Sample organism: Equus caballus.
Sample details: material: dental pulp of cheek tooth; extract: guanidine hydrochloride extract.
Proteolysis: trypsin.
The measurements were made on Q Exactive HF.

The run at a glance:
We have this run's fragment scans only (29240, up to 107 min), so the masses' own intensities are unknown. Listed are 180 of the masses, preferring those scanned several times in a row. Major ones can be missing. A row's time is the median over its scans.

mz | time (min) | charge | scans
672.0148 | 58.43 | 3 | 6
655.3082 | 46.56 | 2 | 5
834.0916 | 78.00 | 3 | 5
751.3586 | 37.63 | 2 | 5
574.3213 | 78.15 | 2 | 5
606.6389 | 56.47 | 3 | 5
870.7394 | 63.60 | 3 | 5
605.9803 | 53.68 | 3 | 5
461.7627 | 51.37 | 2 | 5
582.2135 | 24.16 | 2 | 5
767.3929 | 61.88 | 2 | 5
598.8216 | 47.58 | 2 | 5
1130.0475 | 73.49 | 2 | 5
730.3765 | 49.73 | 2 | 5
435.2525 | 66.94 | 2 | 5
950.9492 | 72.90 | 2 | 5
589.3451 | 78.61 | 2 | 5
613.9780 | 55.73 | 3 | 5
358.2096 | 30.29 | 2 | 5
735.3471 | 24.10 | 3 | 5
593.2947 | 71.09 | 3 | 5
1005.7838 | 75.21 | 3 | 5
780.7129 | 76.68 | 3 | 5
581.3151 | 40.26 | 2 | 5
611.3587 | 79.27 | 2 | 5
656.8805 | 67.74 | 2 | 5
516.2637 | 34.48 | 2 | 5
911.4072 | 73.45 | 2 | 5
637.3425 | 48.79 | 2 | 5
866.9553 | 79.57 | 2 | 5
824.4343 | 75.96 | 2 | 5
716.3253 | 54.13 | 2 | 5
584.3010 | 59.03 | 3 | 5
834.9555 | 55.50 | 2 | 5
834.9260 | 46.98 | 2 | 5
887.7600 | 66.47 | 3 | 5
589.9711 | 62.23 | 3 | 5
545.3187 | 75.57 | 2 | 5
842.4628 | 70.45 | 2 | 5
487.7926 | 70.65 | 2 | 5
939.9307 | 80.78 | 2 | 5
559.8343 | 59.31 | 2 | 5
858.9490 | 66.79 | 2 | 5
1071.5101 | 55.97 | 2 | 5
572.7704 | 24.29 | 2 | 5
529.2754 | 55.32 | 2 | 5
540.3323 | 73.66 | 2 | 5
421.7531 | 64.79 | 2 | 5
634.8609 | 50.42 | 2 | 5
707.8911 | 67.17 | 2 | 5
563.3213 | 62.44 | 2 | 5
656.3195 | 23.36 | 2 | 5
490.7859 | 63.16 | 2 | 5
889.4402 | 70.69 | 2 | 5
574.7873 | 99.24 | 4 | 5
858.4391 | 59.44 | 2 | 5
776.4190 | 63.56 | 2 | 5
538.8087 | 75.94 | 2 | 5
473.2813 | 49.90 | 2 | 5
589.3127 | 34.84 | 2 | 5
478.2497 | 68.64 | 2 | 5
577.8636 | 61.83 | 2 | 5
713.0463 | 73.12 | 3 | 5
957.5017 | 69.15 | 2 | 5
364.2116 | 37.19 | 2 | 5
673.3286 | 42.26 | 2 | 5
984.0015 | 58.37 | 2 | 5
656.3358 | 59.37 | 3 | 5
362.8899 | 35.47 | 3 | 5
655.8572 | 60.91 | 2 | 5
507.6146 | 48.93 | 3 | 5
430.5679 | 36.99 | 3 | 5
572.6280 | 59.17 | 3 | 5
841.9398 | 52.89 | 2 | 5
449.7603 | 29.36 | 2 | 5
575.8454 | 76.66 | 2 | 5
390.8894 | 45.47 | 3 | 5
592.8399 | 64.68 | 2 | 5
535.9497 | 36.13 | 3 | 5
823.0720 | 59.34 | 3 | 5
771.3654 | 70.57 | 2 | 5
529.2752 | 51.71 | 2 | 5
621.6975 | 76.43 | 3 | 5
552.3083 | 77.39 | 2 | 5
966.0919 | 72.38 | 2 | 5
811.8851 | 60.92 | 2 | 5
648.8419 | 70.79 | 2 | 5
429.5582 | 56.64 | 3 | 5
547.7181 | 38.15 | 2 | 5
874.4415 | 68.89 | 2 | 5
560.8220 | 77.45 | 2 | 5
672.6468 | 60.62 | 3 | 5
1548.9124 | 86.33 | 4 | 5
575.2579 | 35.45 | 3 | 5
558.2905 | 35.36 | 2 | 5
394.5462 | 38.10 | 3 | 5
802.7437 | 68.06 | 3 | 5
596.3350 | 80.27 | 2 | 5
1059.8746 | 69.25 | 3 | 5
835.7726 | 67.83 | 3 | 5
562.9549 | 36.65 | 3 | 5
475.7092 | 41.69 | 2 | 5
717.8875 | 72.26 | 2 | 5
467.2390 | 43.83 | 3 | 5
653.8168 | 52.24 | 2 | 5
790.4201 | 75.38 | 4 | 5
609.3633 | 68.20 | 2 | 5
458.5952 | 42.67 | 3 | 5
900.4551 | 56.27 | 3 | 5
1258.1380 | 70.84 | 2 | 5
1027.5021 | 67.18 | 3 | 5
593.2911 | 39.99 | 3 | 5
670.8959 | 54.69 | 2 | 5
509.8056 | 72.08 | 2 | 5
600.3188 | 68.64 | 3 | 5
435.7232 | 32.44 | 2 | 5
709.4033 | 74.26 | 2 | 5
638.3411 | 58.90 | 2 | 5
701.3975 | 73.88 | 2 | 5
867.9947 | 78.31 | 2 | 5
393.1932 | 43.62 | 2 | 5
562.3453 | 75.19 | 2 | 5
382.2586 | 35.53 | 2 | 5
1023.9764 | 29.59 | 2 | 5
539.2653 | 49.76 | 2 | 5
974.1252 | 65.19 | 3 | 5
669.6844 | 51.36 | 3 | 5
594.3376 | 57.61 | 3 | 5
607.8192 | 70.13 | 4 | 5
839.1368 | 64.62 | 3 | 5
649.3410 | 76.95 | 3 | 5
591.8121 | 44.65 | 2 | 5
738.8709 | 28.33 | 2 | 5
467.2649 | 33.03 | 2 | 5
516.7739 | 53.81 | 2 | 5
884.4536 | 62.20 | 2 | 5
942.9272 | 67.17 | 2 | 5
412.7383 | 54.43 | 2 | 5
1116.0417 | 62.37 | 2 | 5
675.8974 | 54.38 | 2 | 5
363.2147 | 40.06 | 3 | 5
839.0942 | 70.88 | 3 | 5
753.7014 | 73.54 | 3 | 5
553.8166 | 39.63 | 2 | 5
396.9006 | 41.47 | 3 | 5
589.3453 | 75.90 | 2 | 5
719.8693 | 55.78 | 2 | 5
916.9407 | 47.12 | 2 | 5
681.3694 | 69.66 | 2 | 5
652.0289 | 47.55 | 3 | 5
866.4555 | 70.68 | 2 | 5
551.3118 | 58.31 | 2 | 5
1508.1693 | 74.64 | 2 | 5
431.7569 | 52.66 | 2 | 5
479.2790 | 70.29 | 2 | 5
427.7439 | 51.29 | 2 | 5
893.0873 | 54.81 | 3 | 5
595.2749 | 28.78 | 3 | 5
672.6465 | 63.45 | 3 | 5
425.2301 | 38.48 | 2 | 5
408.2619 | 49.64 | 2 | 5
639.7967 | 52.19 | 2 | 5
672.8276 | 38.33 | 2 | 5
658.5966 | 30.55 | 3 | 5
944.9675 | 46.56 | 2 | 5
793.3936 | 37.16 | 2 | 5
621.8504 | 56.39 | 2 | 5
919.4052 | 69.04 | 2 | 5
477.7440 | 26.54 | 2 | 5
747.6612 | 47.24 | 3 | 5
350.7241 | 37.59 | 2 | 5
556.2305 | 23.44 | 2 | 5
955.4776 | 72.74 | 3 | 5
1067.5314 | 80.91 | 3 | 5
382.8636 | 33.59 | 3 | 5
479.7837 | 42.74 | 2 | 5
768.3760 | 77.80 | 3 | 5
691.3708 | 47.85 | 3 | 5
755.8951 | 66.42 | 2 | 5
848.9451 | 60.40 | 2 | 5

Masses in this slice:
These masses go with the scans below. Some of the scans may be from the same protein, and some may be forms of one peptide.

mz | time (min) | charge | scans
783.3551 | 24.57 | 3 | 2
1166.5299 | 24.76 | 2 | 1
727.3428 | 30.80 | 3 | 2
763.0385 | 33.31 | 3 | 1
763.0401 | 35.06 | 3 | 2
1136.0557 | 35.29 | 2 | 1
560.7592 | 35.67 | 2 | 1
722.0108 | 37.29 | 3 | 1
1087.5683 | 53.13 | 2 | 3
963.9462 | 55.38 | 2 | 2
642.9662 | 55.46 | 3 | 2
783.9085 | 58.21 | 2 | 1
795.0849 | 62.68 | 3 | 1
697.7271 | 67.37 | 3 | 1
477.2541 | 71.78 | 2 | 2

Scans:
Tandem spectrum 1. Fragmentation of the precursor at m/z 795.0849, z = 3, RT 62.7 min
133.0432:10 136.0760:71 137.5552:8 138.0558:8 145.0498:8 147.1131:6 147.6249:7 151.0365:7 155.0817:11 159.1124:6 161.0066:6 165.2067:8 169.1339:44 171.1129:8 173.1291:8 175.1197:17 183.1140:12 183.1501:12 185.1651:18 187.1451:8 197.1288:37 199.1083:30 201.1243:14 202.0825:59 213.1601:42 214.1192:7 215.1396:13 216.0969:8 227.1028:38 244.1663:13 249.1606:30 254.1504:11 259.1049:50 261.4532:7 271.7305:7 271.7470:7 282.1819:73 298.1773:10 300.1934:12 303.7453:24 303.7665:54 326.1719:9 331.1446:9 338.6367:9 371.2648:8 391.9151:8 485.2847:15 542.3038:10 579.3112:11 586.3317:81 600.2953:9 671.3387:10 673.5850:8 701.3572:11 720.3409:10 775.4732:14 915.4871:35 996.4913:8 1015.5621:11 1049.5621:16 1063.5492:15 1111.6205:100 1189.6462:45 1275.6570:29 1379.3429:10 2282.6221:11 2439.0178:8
Ion assignments: 175.1197 (y1 +R) | 485.2847 (y4 +PVN) | 586.3317 (y5 +T) | 701.3572 (y6 +D) | 915.4871 (y8 +TL) | 1111.6205 (y10 +PV) | 202.0825 (b2 +NS) | 259.1049 (b3 +G) | 298.1773 (internal PVT)
Possible identities:
* NSGMPSGSTAVAVLPVTLDTPVNR [90%]

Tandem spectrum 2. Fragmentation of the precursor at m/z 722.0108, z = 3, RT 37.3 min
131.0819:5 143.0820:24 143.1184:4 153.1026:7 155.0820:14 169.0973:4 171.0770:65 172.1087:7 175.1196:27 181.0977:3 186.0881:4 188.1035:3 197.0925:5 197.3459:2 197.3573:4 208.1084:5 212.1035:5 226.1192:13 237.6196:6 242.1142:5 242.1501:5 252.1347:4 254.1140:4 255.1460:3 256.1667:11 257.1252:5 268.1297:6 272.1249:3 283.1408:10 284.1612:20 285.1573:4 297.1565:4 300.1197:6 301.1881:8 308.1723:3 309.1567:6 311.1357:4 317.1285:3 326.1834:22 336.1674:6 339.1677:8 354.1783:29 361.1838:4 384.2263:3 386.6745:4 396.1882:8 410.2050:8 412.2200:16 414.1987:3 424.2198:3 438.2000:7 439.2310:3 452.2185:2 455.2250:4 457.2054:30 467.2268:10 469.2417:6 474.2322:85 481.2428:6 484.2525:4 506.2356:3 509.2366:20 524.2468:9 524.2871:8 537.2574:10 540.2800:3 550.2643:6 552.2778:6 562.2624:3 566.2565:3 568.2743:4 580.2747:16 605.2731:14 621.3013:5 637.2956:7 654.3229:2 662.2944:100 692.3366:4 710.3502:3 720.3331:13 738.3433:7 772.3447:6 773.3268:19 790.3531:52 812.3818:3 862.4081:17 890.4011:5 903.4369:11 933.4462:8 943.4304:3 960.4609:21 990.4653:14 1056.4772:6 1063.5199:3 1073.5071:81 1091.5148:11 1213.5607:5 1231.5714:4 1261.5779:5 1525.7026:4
Ion assignments: 175.1196 (y1 +R) | 361.1838 (y3 +GE) | 181.0977 (y3^2+) | 474.2322 (y4 +P(ox)) | 237.6196 (y4^2+) | 605.2731 (y5 +M) | 662.2944 (y6 +G) | 790.3531 (y7 +Q) | 903.4369 (y8 +L) | 452.2185 (y8^2+) | 960.4609 (y9 +G) | 1073.5071 (y10 +P(ox)) | 537.2574 (y10^2+) | 1231.5714 (y12 +GT) | 155.0820 (b2 +GP) | 226.1192 (b3 +A) | 283.1408 (b4 +G) | 354.1783 (b5 +A) | 467.2268 (b6 +P(ox)) | 524.2468 (b7 +G) | 621.3013 (b8 +P) | 862.4081 (b11 +P(ox)GA) | 933.4462 (b12 +A) | 990.4653 (b13 +G) | 1091.5148 (b14 +T) | 1261.5779 (b16 +P(ox)G) | 457.2054 (y4-NH3) | 772.3447 (y7-H2O) | 773.3268 (y7-NH3) | 386.6745 (y7-H2O^2+) | 943.4304 (y9-NH3) | 1056.4772 (y10-NH3) | 1213.5607 (y12-H2O) | 1525.7026 (y16-H2O) | 812.3818 (y17-NH3^2+) | 208.1084 (b3-H2O) | 336.1674 (b5-H2O) | 506.2356 (b7-H2O) | 255.1460 (a4) | 326.1834 (a5) | 439.2310 (a6) | 1063.5199 (a14) | 143.0820 (internal AA) | 169.0973 (internal PA) | 171.0770 (internal P(ox)G) | 186.0881 (internal QG) | 242.1142 (internal GAP(ox)) | 242.1501 (internal LQ) | 254.1140 (internal GTP(ox)-H2O) | 257.1252 (internal GAAG) | 268.1297 (internal P(ox)GP) | 272.1249 (internal GTP(ox)) | 284.1612 (internal P(ox)GL) | 297.1565 (internal PAGA) | 300.1197 (internal P(ox)GE) | 317.1285 (internal QGM) | 339.1677 (internal AP(ox)GP) | 410.2050 (internal PAGAP(ox)) | 412.2200 (internal P(ox)GLQ) | 438.2000 (internal P(ox)GPP(ox)G) | 469.2417 (internal P(ox)GLQG) | 509.2366 (internal P(ox)GPP(ox)GA)
Possible identities:
* GPAGAP(ox)GPP(ox)GAAGTP(ox)GLQGMP(ox)GER [70%]

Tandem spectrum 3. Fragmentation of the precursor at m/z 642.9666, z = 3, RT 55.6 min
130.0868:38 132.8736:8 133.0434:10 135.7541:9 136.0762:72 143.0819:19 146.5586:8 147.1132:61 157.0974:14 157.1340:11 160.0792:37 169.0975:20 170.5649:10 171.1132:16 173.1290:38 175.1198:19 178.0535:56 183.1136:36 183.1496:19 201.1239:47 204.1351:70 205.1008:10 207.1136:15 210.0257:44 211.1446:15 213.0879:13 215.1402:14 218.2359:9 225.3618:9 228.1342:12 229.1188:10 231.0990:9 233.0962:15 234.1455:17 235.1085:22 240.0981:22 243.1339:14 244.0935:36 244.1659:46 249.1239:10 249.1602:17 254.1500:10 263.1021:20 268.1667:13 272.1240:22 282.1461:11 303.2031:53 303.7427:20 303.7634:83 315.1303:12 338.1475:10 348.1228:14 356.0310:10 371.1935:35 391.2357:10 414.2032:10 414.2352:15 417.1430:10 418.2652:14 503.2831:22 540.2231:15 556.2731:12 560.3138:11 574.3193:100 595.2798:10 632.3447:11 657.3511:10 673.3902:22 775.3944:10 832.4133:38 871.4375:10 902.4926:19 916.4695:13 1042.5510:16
Ion assignments: 147.1132 (y1 +K) | 204.1351 (y2 +G) | 303.2031 (y3 +V) | 503.2831 (y5 +AE) | 574.3193 (y6 +A) | 673.3902 (y7 +V) | 916.4695 (y9 +DQ) | 233.0962 (b2 +MT) | 348.1228 (b3 +D) | 130.0868 (y1-NH3) | 414.2352 (y4-H2O) | 417.1430 (b4-H2O) | 205.1008 (a2) | 272.1240 (internal AAE) | 315.1303 (internal QAD) | 371.1935 (internal VAAE)
Possible identities:
* MTDSFTEQADQVAAEVGK [99%]

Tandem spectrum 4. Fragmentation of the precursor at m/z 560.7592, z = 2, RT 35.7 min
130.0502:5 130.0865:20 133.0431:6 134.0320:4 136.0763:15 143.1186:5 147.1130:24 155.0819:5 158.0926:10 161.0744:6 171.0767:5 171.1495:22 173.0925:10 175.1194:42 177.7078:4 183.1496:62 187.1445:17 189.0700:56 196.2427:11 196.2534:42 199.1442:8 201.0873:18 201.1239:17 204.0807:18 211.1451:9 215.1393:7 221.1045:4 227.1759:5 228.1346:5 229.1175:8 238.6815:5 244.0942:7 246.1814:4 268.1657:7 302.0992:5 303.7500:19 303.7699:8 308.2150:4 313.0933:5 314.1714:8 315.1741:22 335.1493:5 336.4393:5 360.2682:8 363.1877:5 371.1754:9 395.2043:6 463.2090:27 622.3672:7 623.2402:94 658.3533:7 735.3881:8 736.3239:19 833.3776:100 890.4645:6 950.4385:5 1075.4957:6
Ion assignments: 175.1194 (y1 +R) | 335.1493 (y2 +C(cam)) | 463.2090 (y4 +GA) | 623.2402 (y5 +C(cam)) | 736.3239 (y6 +I) | 833.3776 (y7 +P) | 189.0700 (b2 +MG) | 158.0926 (y1-NH3) | 161.0744 (a2) | 183.1496 (internal PI-CO) | 211.1451 (internal PI) | 371.1754 (internal PIC(cam)) | 133.0431 (immonium C(cam))
Possible identities:
* MGVPIC(cam)GAC(cam)R [99%]

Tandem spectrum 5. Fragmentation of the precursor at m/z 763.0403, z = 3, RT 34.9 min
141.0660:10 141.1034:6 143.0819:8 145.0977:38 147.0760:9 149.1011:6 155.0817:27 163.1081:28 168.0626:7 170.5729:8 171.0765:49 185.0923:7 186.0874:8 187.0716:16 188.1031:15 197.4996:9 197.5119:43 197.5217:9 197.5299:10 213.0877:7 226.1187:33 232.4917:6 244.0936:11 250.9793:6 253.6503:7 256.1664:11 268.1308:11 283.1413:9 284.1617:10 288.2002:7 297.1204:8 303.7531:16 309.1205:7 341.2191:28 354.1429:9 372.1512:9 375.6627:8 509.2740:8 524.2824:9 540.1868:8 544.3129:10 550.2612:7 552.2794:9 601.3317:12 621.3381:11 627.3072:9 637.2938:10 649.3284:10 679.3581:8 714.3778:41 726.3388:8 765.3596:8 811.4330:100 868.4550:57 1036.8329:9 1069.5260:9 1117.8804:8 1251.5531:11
Ion assignments: 544.3129 (y5) | 601.3317 (y6 +G) | 714.3778 (y7 +P(ox)) | 811.4330 (y8 +P) | 868.4550 (y9 +G) | 187.0716 (b2 +GE) | 244.0936 (b3 +G) | 372.1512 (b5 +GA) | 726.3388 (b9) | 1251.5531 (b16) | 354.1429 (b5-H2O) | 637.2938 (b8-H2O) | 765.3596 (b10-H2O) | 186.0874 (internal GGA) | 226.1187 (internal AGP) | 268.1308 (internal GPP(ox)) | 283.1413 (internal GPAG) | 284.1617 (internal P(ox)GI) | 509.2740 (internal P(ox)GIAGP)
Possible identities:
* GEGGAP(ox)GIAGPP(ox)GGSGPAGPP(ox)GP(ox)QGVK [35%]

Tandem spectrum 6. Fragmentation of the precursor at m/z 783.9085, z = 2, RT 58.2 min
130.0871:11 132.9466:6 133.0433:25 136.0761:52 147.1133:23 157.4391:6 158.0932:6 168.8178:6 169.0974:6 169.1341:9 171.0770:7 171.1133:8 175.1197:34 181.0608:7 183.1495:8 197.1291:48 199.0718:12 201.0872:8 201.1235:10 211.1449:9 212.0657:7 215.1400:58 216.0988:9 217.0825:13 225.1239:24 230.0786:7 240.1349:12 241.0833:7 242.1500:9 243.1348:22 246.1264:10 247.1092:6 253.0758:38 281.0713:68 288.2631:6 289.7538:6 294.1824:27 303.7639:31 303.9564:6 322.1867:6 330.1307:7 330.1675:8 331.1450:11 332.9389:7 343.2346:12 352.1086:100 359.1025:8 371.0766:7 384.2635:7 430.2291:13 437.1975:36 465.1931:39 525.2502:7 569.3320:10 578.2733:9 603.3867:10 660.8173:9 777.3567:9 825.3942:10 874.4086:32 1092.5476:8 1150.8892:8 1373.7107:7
Ion assignments: 147.1133 (y1 +K) | 294.1824 (y2 +F) | 603.3867 (y5 +PLV) | 281.0713 (b2 +C(pyrocam)H) | 352.1086 (b3 +A) | 465.1931 (b4 +I) | 578.2733 (b5 +I) | 130.0871 (y1-NH3) | 253.0758 (a2) | 437.1975 (a4) | 322.1867 (internal HAI)
Possible identities:
* C(pyrocam)HAIIEEQPLVFK [70%]

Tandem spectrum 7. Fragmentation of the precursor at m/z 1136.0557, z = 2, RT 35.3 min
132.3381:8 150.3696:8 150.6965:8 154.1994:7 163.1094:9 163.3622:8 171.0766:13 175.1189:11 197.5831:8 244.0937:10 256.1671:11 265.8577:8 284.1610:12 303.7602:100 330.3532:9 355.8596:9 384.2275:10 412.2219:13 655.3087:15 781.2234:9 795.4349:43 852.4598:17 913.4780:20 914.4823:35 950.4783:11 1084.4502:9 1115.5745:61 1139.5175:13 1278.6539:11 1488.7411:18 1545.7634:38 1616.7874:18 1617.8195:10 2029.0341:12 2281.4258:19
Ion assignments: 795.4349 (y8) | 852.4598 (y9 +G) | 1278.6539 (y15) | 1488.7411 (y17 +PP(ox)) | 1545.7634 (y18 +G) | 1616.7874 (y19 +A) | 950.4783 (y22^2+ +P(ox)GI) | 244.0937 (b3 +GEG) | 655.3087 (b8) | 284.1610 (internal P(ox)GI) | 412.2219 (internal P(ox)GIAG)
Possible identities:
* GEGGAP(ox)GIAGPP(ox)GGSGPAGPP(ox)GPQGVK [30%]

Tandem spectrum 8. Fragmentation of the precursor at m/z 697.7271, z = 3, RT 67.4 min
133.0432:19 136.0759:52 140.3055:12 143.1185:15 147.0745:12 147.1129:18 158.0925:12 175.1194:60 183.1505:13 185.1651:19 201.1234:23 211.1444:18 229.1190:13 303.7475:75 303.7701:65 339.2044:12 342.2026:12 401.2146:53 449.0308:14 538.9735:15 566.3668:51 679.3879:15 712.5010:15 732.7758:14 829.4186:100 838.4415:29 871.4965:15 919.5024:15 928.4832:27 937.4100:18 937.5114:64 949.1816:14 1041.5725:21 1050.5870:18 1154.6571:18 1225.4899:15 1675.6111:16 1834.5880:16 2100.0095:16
Ion assignments: 175.1194 (y1 +R) | 401.2146 (y3 +PE) | 829.4186 (y7) | 928.4832 (y8 +V) | 1041.5725 (y9 +L) | 1154.6571 (y10 +L) | 211.1444 (b2 +LP) | 838.4415 (b10) | 937.5114 (b11 +V) | 1050.5870 (b12 +L) | 158.0925 (y1-NH3) | 919.5024 (b11-H2O) | 183.1505 (a2) | 339.2044 (internal PGLA)
Possible identities:
* LPGLAGAGNSVLLVSNLNPER [90%]

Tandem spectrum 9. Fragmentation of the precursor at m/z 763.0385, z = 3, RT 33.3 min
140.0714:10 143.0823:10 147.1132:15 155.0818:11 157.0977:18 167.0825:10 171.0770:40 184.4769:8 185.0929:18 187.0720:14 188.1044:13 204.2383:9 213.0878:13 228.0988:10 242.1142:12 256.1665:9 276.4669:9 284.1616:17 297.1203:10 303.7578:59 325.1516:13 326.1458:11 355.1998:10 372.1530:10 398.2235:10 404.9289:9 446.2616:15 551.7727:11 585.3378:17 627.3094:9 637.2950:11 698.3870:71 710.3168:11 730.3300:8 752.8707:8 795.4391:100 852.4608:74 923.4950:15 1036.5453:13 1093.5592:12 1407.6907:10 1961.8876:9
Ion assignments: 147.1132 (y1 +K) | 585.3378 (y6) | 698.3870 (y7 +P(ox)) | 795.4391 (y8 +P) | 398.2235 (y8^2+) | 852.4608 (y9 +G) | 923.4950 (y10 +A) | 1036.5453 (y11 +P(ox)) | 1093.5592 (y12 +G) | 1407.6907 (y16) | 752.8707 (y17^2+ +P) | 187.0720 (b2 +GE) | 372.1530 (b5 +GGA) | 637.2950 (b8-H2O) | 143.0823 (internal P(ox)G-CO) | 155.0818 (internal GP) | 157.0977 (internal GV) | 171.0770 (internal P(ox)G) | 185.0929 (internal AP(ox)) | 228.0988 (internal P(ox)GG) | 242.1142 (internal GAP(ox)) | 284.1616 (internal P(ox)GI) | 325.1516 (internal GPP(ox)G) | 355.1998 (internal AP(ox)GI)
Possible identities:
* GEGGAP(ox)GIAGPP(ox)GGSGP(ox)AGPP(ox)GPQGVK [35%]

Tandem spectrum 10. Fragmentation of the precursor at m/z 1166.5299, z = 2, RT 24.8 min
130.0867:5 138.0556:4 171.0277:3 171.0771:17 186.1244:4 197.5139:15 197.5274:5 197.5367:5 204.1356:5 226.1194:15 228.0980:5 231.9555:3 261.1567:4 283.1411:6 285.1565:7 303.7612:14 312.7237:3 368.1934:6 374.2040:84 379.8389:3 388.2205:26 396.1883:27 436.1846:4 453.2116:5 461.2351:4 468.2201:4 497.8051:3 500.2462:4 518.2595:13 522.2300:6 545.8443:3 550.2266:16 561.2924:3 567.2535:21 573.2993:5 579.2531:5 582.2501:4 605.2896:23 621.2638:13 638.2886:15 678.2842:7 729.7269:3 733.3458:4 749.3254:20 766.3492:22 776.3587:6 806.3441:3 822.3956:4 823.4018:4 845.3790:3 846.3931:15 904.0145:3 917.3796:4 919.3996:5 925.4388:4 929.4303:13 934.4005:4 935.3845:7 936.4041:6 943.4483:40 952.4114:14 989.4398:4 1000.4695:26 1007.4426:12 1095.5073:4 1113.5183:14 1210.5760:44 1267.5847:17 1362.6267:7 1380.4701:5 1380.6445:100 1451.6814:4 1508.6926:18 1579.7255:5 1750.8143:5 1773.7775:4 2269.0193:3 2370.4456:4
Ion assignments: 204.1356 (y2 +GK) | 261.1567 (y3 +G) | 374.2040 (y4 +P(ox)) | 461.2351 (y5 +S) | 518.2595 (y6 +G) | 605.2896 (y7 +S) | 733.3458 (y9 +GA) | 846.3931 (y10 +P(ox)) | 943.4483 (y11 +P) | 1000.4695 (y12 +G) | 1113.5183 (y13 +P(ox)) | 1210.5760 (y14 +P) | 1267.5847 (y15 +G) | 1380.6445 (y16 +P(ox)) | 1451.6814 (y17 +A) | 1508.6926 (y18 +G) | 1579.7255 (y19 +A) | 1750.8143 (y21 +GN) | 582.2501 (b6) | 952.4114 (b11) | 130.0867 (y1-NH3) | 186.1244 (y2-H2O) | 500.2462 (y6-H2O) | 925.4388 (y11-H2O) | 1095.5073 (y13-H2O) | 1362.6267 (y16-H2O) | 436.1846 (b5-H2O) | 621.2638 (b7-H2O) | 806.3441 (b9-H2O) | 934.4005 (b11-H2O) | 935.3845 (b11-NH3) | 171.0771 (internal P(ox)G) | 226.1194 (internal PQ) | 228.0980 (internal P(ox)GG) | 283.1411 (internal GPQ) | 396.1883 (internal P(ox)GPQ) | 453.2116 (internal P(ox)GPQG) | 468.2201 (internal PQGNA) | 567.2535 (internal P(ox)GPQGN)
Possible identities:
* GEP(ox)GPQGNAGAP(ox)GPP(ox)GPP(ox)GASGSP(ox)GGK [65%]

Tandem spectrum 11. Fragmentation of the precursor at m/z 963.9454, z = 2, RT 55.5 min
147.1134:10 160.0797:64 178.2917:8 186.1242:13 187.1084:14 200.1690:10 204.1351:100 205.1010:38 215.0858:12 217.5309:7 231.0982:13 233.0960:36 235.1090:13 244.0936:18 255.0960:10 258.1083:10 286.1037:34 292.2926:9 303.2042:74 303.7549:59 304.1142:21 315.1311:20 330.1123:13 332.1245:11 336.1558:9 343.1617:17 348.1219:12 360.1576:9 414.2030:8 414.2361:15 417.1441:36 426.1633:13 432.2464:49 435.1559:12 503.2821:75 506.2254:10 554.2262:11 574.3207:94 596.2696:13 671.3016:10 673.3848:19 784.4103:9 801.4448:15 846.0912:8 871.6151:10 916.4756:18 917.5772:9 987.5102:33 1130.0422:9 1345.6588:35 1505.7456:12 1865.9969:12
Same neutral mass as scan 3, at another charge and at about the same time. Recurring here: scan 3's b3, y1, y2, y3, y5, y6, y7 and y9.
Ion assignments: 147.1134 (y1 +K) | 204.1351 (y2 +G) | 303.2042 (y3 +V) | 432.2464 (y4 +E) | 503.2821 (y5 +A) | 574.3207 (y6 +A) | 673.3848 (y7 +V) | 801.4448 (y8 +Q) | 916.4756 (y9 +D) | 987.5102 (y10 +A) | 1345.6588 (y13 +TEQ) | 233.0960 (b2 +MT) | 348.1219 (b3 +D) | 435.1559 (b4 +S) | 186.1242 (y2-H2O) | 187.1084 (y2-NH3) | 414.2361 (y4-H2O) | 784.4103 (y8-NH3) | 215.0858 (b2-H2O) | 330.1123 (b3-H2O) | 417.1441 (b4-H2O) | 205.1010 (a2) | 231.0982 (internal TE) | 235.1090 (internal SF) | 244.0936 (internal DQ) | 258.1083 (internal EQ) | 286.1037 (internal TDS-H2O) | 304.1142 (internal TDS) | 315.1311 (internal QAD) | 336.1558 (internal SFT) | 343.1617 (internal DQV) | 506.2254 (internal FTEQ)
Possible identities:
* MTDSFTEQADQVAAEVGK [99%]

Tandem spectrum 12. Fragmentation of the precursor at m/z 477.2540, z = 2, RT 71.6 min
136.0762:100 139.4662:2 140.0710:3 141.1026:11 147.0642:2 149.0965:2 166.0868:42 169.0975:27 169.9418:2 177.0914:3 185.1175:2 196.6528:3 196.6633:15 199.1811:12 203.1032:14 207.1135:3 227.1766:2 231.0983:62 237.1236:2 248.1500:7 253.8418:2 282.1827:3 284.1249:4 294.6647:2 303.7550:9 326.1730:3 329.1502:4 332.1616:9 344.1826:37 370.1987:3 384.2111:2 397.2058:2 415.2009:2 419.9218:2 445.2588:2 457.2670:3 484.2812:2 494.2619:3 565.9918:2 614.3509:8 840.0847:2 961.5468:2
Ion assignments: 166.0868 (y1 +F) | 329.1502 (y2 +Y) | 231.0983 (b2 +TE) | 344.1826 (b3 +L) | 457.2670 (b4 +I) | 326.1730 (b3-H2O) | 203.1032 (a2) | 141.1026 (internal PA-CO) | 169.0975 (internal PA) | 199.1811 (internal LI-CO) | 227.1766 (internal LI) | 282.1827 (internal IPA) | 332.1616 (internal PAY) | 136.0762 (immonium Y)
Possible identities:
* TELIPAYF [98%]

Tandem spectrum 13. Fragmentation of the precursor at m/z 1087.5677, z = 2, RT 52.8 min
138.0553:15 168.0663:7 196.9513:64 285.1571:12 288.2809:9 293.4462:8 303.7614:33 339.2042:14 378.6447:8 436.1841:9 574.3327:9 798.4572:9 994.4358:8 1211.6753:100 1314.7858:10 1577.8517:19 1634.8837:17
Ion assignments: 574.3327 (y6) | 1211.6753 (y13) | 1577.8517 (y17) | 1634.8837 (y18 +G)
Possible identities:
* GSP(ox)GPQGPP(ox)GVP(ox)GPSGLIGITGAR [30%]

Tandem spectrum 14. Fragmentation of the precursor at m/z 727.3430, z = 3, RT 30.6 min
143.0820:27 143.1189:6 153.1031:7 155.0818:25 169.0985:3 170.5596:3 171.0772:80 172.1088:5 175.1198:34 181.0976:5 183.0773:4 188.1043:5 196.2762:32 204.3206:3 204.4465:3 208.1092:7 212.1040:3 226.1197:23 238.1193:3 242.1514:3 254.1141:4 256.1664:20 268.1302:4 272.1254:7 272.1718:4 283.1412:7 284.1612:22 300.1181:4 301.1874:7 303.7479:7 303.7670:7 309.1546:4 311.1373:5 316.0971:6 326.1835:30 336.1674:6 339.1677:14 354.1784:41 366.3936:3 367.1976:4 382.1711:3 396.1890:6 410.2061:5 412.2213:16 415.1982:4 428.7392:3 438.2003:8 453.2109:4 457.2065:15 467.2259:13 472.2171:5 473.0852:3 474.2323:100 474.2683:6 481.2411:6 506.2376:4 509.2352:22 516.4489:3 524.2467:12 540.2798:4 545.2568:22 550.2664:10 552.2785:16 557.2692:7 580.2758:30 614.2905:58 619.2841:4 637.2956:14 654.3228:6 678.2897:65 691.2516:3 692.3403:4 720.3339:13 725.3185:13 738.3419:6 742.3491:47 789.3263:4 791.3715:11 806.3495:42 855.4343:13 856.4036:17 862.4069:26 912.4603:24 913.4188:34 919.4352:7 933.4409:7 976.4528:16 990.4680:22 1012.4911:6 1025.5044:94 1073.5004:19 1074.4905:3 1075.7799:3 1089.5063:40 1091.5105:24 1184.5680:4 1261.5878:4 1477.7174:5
Ion assignments: 175.1198 (y1 +R) | 181.0976 (y3^2+ +GE) | 474.2323 (y4 +P(ox)) | 311.1373 (y5^2+ +M(ox)) | 678.2897 (y6 +G) | 806.3495 (y7 +Q) | 919.4352 (y8 +L) | 976.4528 (y9 +G) | 1089.5063 (y10 +P(ox)) | 545.2568 (y10^2+) | 155.0818 (b2 +GP) | 226.1197 (b3 +A) | 283.1412 (b4 +G) | 354.1784 (b5 +A) | 467.2259 (b6 +P(ox)) | 524.2467 (b7 +G) | 637.2956 (b8 +P(ox)) | 791.3715 (b10 +PG) | 862.4069 (b11 +A) | 933.4409 (b12 +A) | 990.4680 (b13 +G) | 1091.5105 (b14 +T) | 1261.5878 (b16 +P(ox)G) | 457.2065 (y4-NH3) | 557.2692 (y5-CH4SO) | 614.2905 (y6-CH4SO) | 742.3491 (y7-CH4SO) | 789.3263 (y7-NH3) | 855.4343 (y8-CH4SO) | 912.4603 (y9-CH4SO) | 1025.5044 (y10-CH4SO) | 208.1092 (b3-H2O) | 336.1674 (b5-H2O) | 506.2376 (b7-H2O) | 619.2841 (b8-H2O) | 1073.5004 (b14-H2O) | 326.1835 (a5) | 143.0820 (internal AA) | 169.0985 (internal PA) | 171.0772 (internal P(ox)G) | 242.1514 (internal LQ) | 254.1141 (internal GTP(ox)-H2O) | 268.1302 (internal GP(ox)P) | 272.1254 (internal GTP(ox)) | 284.1612 (internal P(ox)GL) | 300.1181 (internal P(ox)GE) | 339.1677 (internal P(ox)PGA) | 410.2061 (internal PAGAP(ox)) | 412.2213 (internal P(ox)GLQ) | 438.2003 (internal P(ox)GP(ox)PG) | 509.2352 (internal P(ox)GP(ox)PGA)
Possible identities:
* GPAGAP(ox)GP(ox)PGAAGTP(ox)GLQGM(ox)P(ox)GER [50%]
* GPAGAP(ox)GPP(ox)GAAGTP(ox)GLQGM(ox)P(ox)GER [40%]

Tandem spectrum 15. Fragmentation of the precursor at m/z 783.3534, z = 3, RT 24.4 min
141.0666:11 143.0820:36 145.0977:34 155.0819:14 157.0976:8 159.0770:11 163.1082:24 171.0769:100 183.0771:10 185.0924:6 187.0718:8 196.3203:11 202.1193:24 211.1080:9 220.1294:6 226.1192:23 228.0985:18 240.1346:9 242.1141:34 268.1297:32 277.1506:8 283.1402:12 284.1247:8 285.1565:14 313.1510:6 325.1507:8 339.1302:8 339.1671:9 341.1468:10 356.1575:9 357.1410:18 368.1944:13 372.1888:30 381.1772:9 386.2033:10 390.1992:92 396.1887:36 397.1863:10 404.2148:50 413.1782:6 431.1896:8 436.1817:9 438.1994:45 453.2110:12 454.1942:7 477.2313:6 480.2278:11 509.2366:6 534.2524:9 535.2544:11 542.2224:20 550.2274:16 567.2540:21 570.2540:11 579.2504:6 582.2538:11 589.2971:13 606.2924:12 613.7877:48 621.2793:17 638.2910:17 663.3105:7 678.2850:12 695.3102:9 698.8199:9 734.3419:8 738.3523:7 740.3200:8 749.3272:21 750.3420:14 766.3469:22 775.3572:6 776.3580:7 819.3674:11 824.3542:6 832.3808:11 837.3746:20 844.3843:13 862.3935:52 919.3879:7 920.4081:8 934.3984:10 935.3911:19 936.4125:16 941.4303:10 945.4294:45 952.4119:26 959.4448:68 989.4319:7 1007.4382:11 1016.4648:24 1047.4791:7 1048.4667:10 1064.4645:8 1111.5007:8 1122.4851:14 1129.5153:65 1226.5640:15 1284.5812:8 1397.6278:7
Ion assignments: nothing assigned
Possible identities: unknown

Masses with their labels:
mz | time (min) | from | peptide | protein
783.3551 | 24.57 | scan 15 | not assigned | -
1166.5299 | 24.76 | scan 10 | GEP(ox)GPQGNAGAP(ox)GPP(ox)GPP(ox)GASGSP(ox)GGK (uncertain) | COL3A1, if the peptide is right
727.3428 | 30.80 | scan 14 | GPAGAP(ox)GP(ox)PGAAGTP(ox)GLQGM(ox)P(ox)GER (site uncertain) | COL3A1
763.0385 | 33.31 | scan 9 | GEGGAP(ox)GIAGPP(ox)GGSGP(ox)AGPP(ox)GPQGVK (only a guess) | COL3A1, if the peptide is right
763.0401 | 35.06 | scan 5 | GEGGAP(ox)GIAGPP(ox)GGSGPAGPP(ox)GP(ox)QGVK (only a guess) | COL3A1, if the peptide is right
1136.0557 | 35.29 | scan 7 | GEGGAP(ox)GIAGPP(ox)GGSGPAGPP(ox)GPQGVK (only a guess) | COL3A1, if the peptide is right
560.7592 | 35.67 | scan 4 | MGVPIC(cam)GAC(cam)R | LIMS1
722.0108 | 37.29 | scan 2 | GPAGAP(ox)GPP(ox)GAAGTP(ox)GLQGMP(ox)GER (uncertain) | COL3A1, if the peptide is right
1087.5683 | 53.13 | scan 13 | GSP(ox)GPQGPP(ox)GVP(ox)GPSGLIGITGAR (only a guess) | COL3A1, if the peptide is right
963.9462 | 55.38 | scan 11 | MTDSFTEQADQVAAEVGK | QDPR
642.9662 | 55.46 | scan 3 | MTDSFTEQADQVAAEVGK | QDPR
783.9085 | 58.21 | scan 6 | C(pyrocam)HAIIEEQPLVFK (uncertain) | LIMS1, if the peptide is right
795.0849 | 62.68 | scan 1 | NSGMPSGSTAVAVLPVTLDTPVNR | QDPR
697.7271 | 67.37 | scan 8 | LPGLAGAGNSVLLVSNLNPER | PTBP1
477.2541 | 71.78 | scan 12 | TELIPAYF | QDPR

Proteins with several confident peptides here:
- Scans 1, 3, 11 and 12: 3 peptides of Dihydropteridine reductase (QDPR, A0A9L0RIL5). These scans cover residues 54-71, 149-172 and 218-225 of its 225 residues.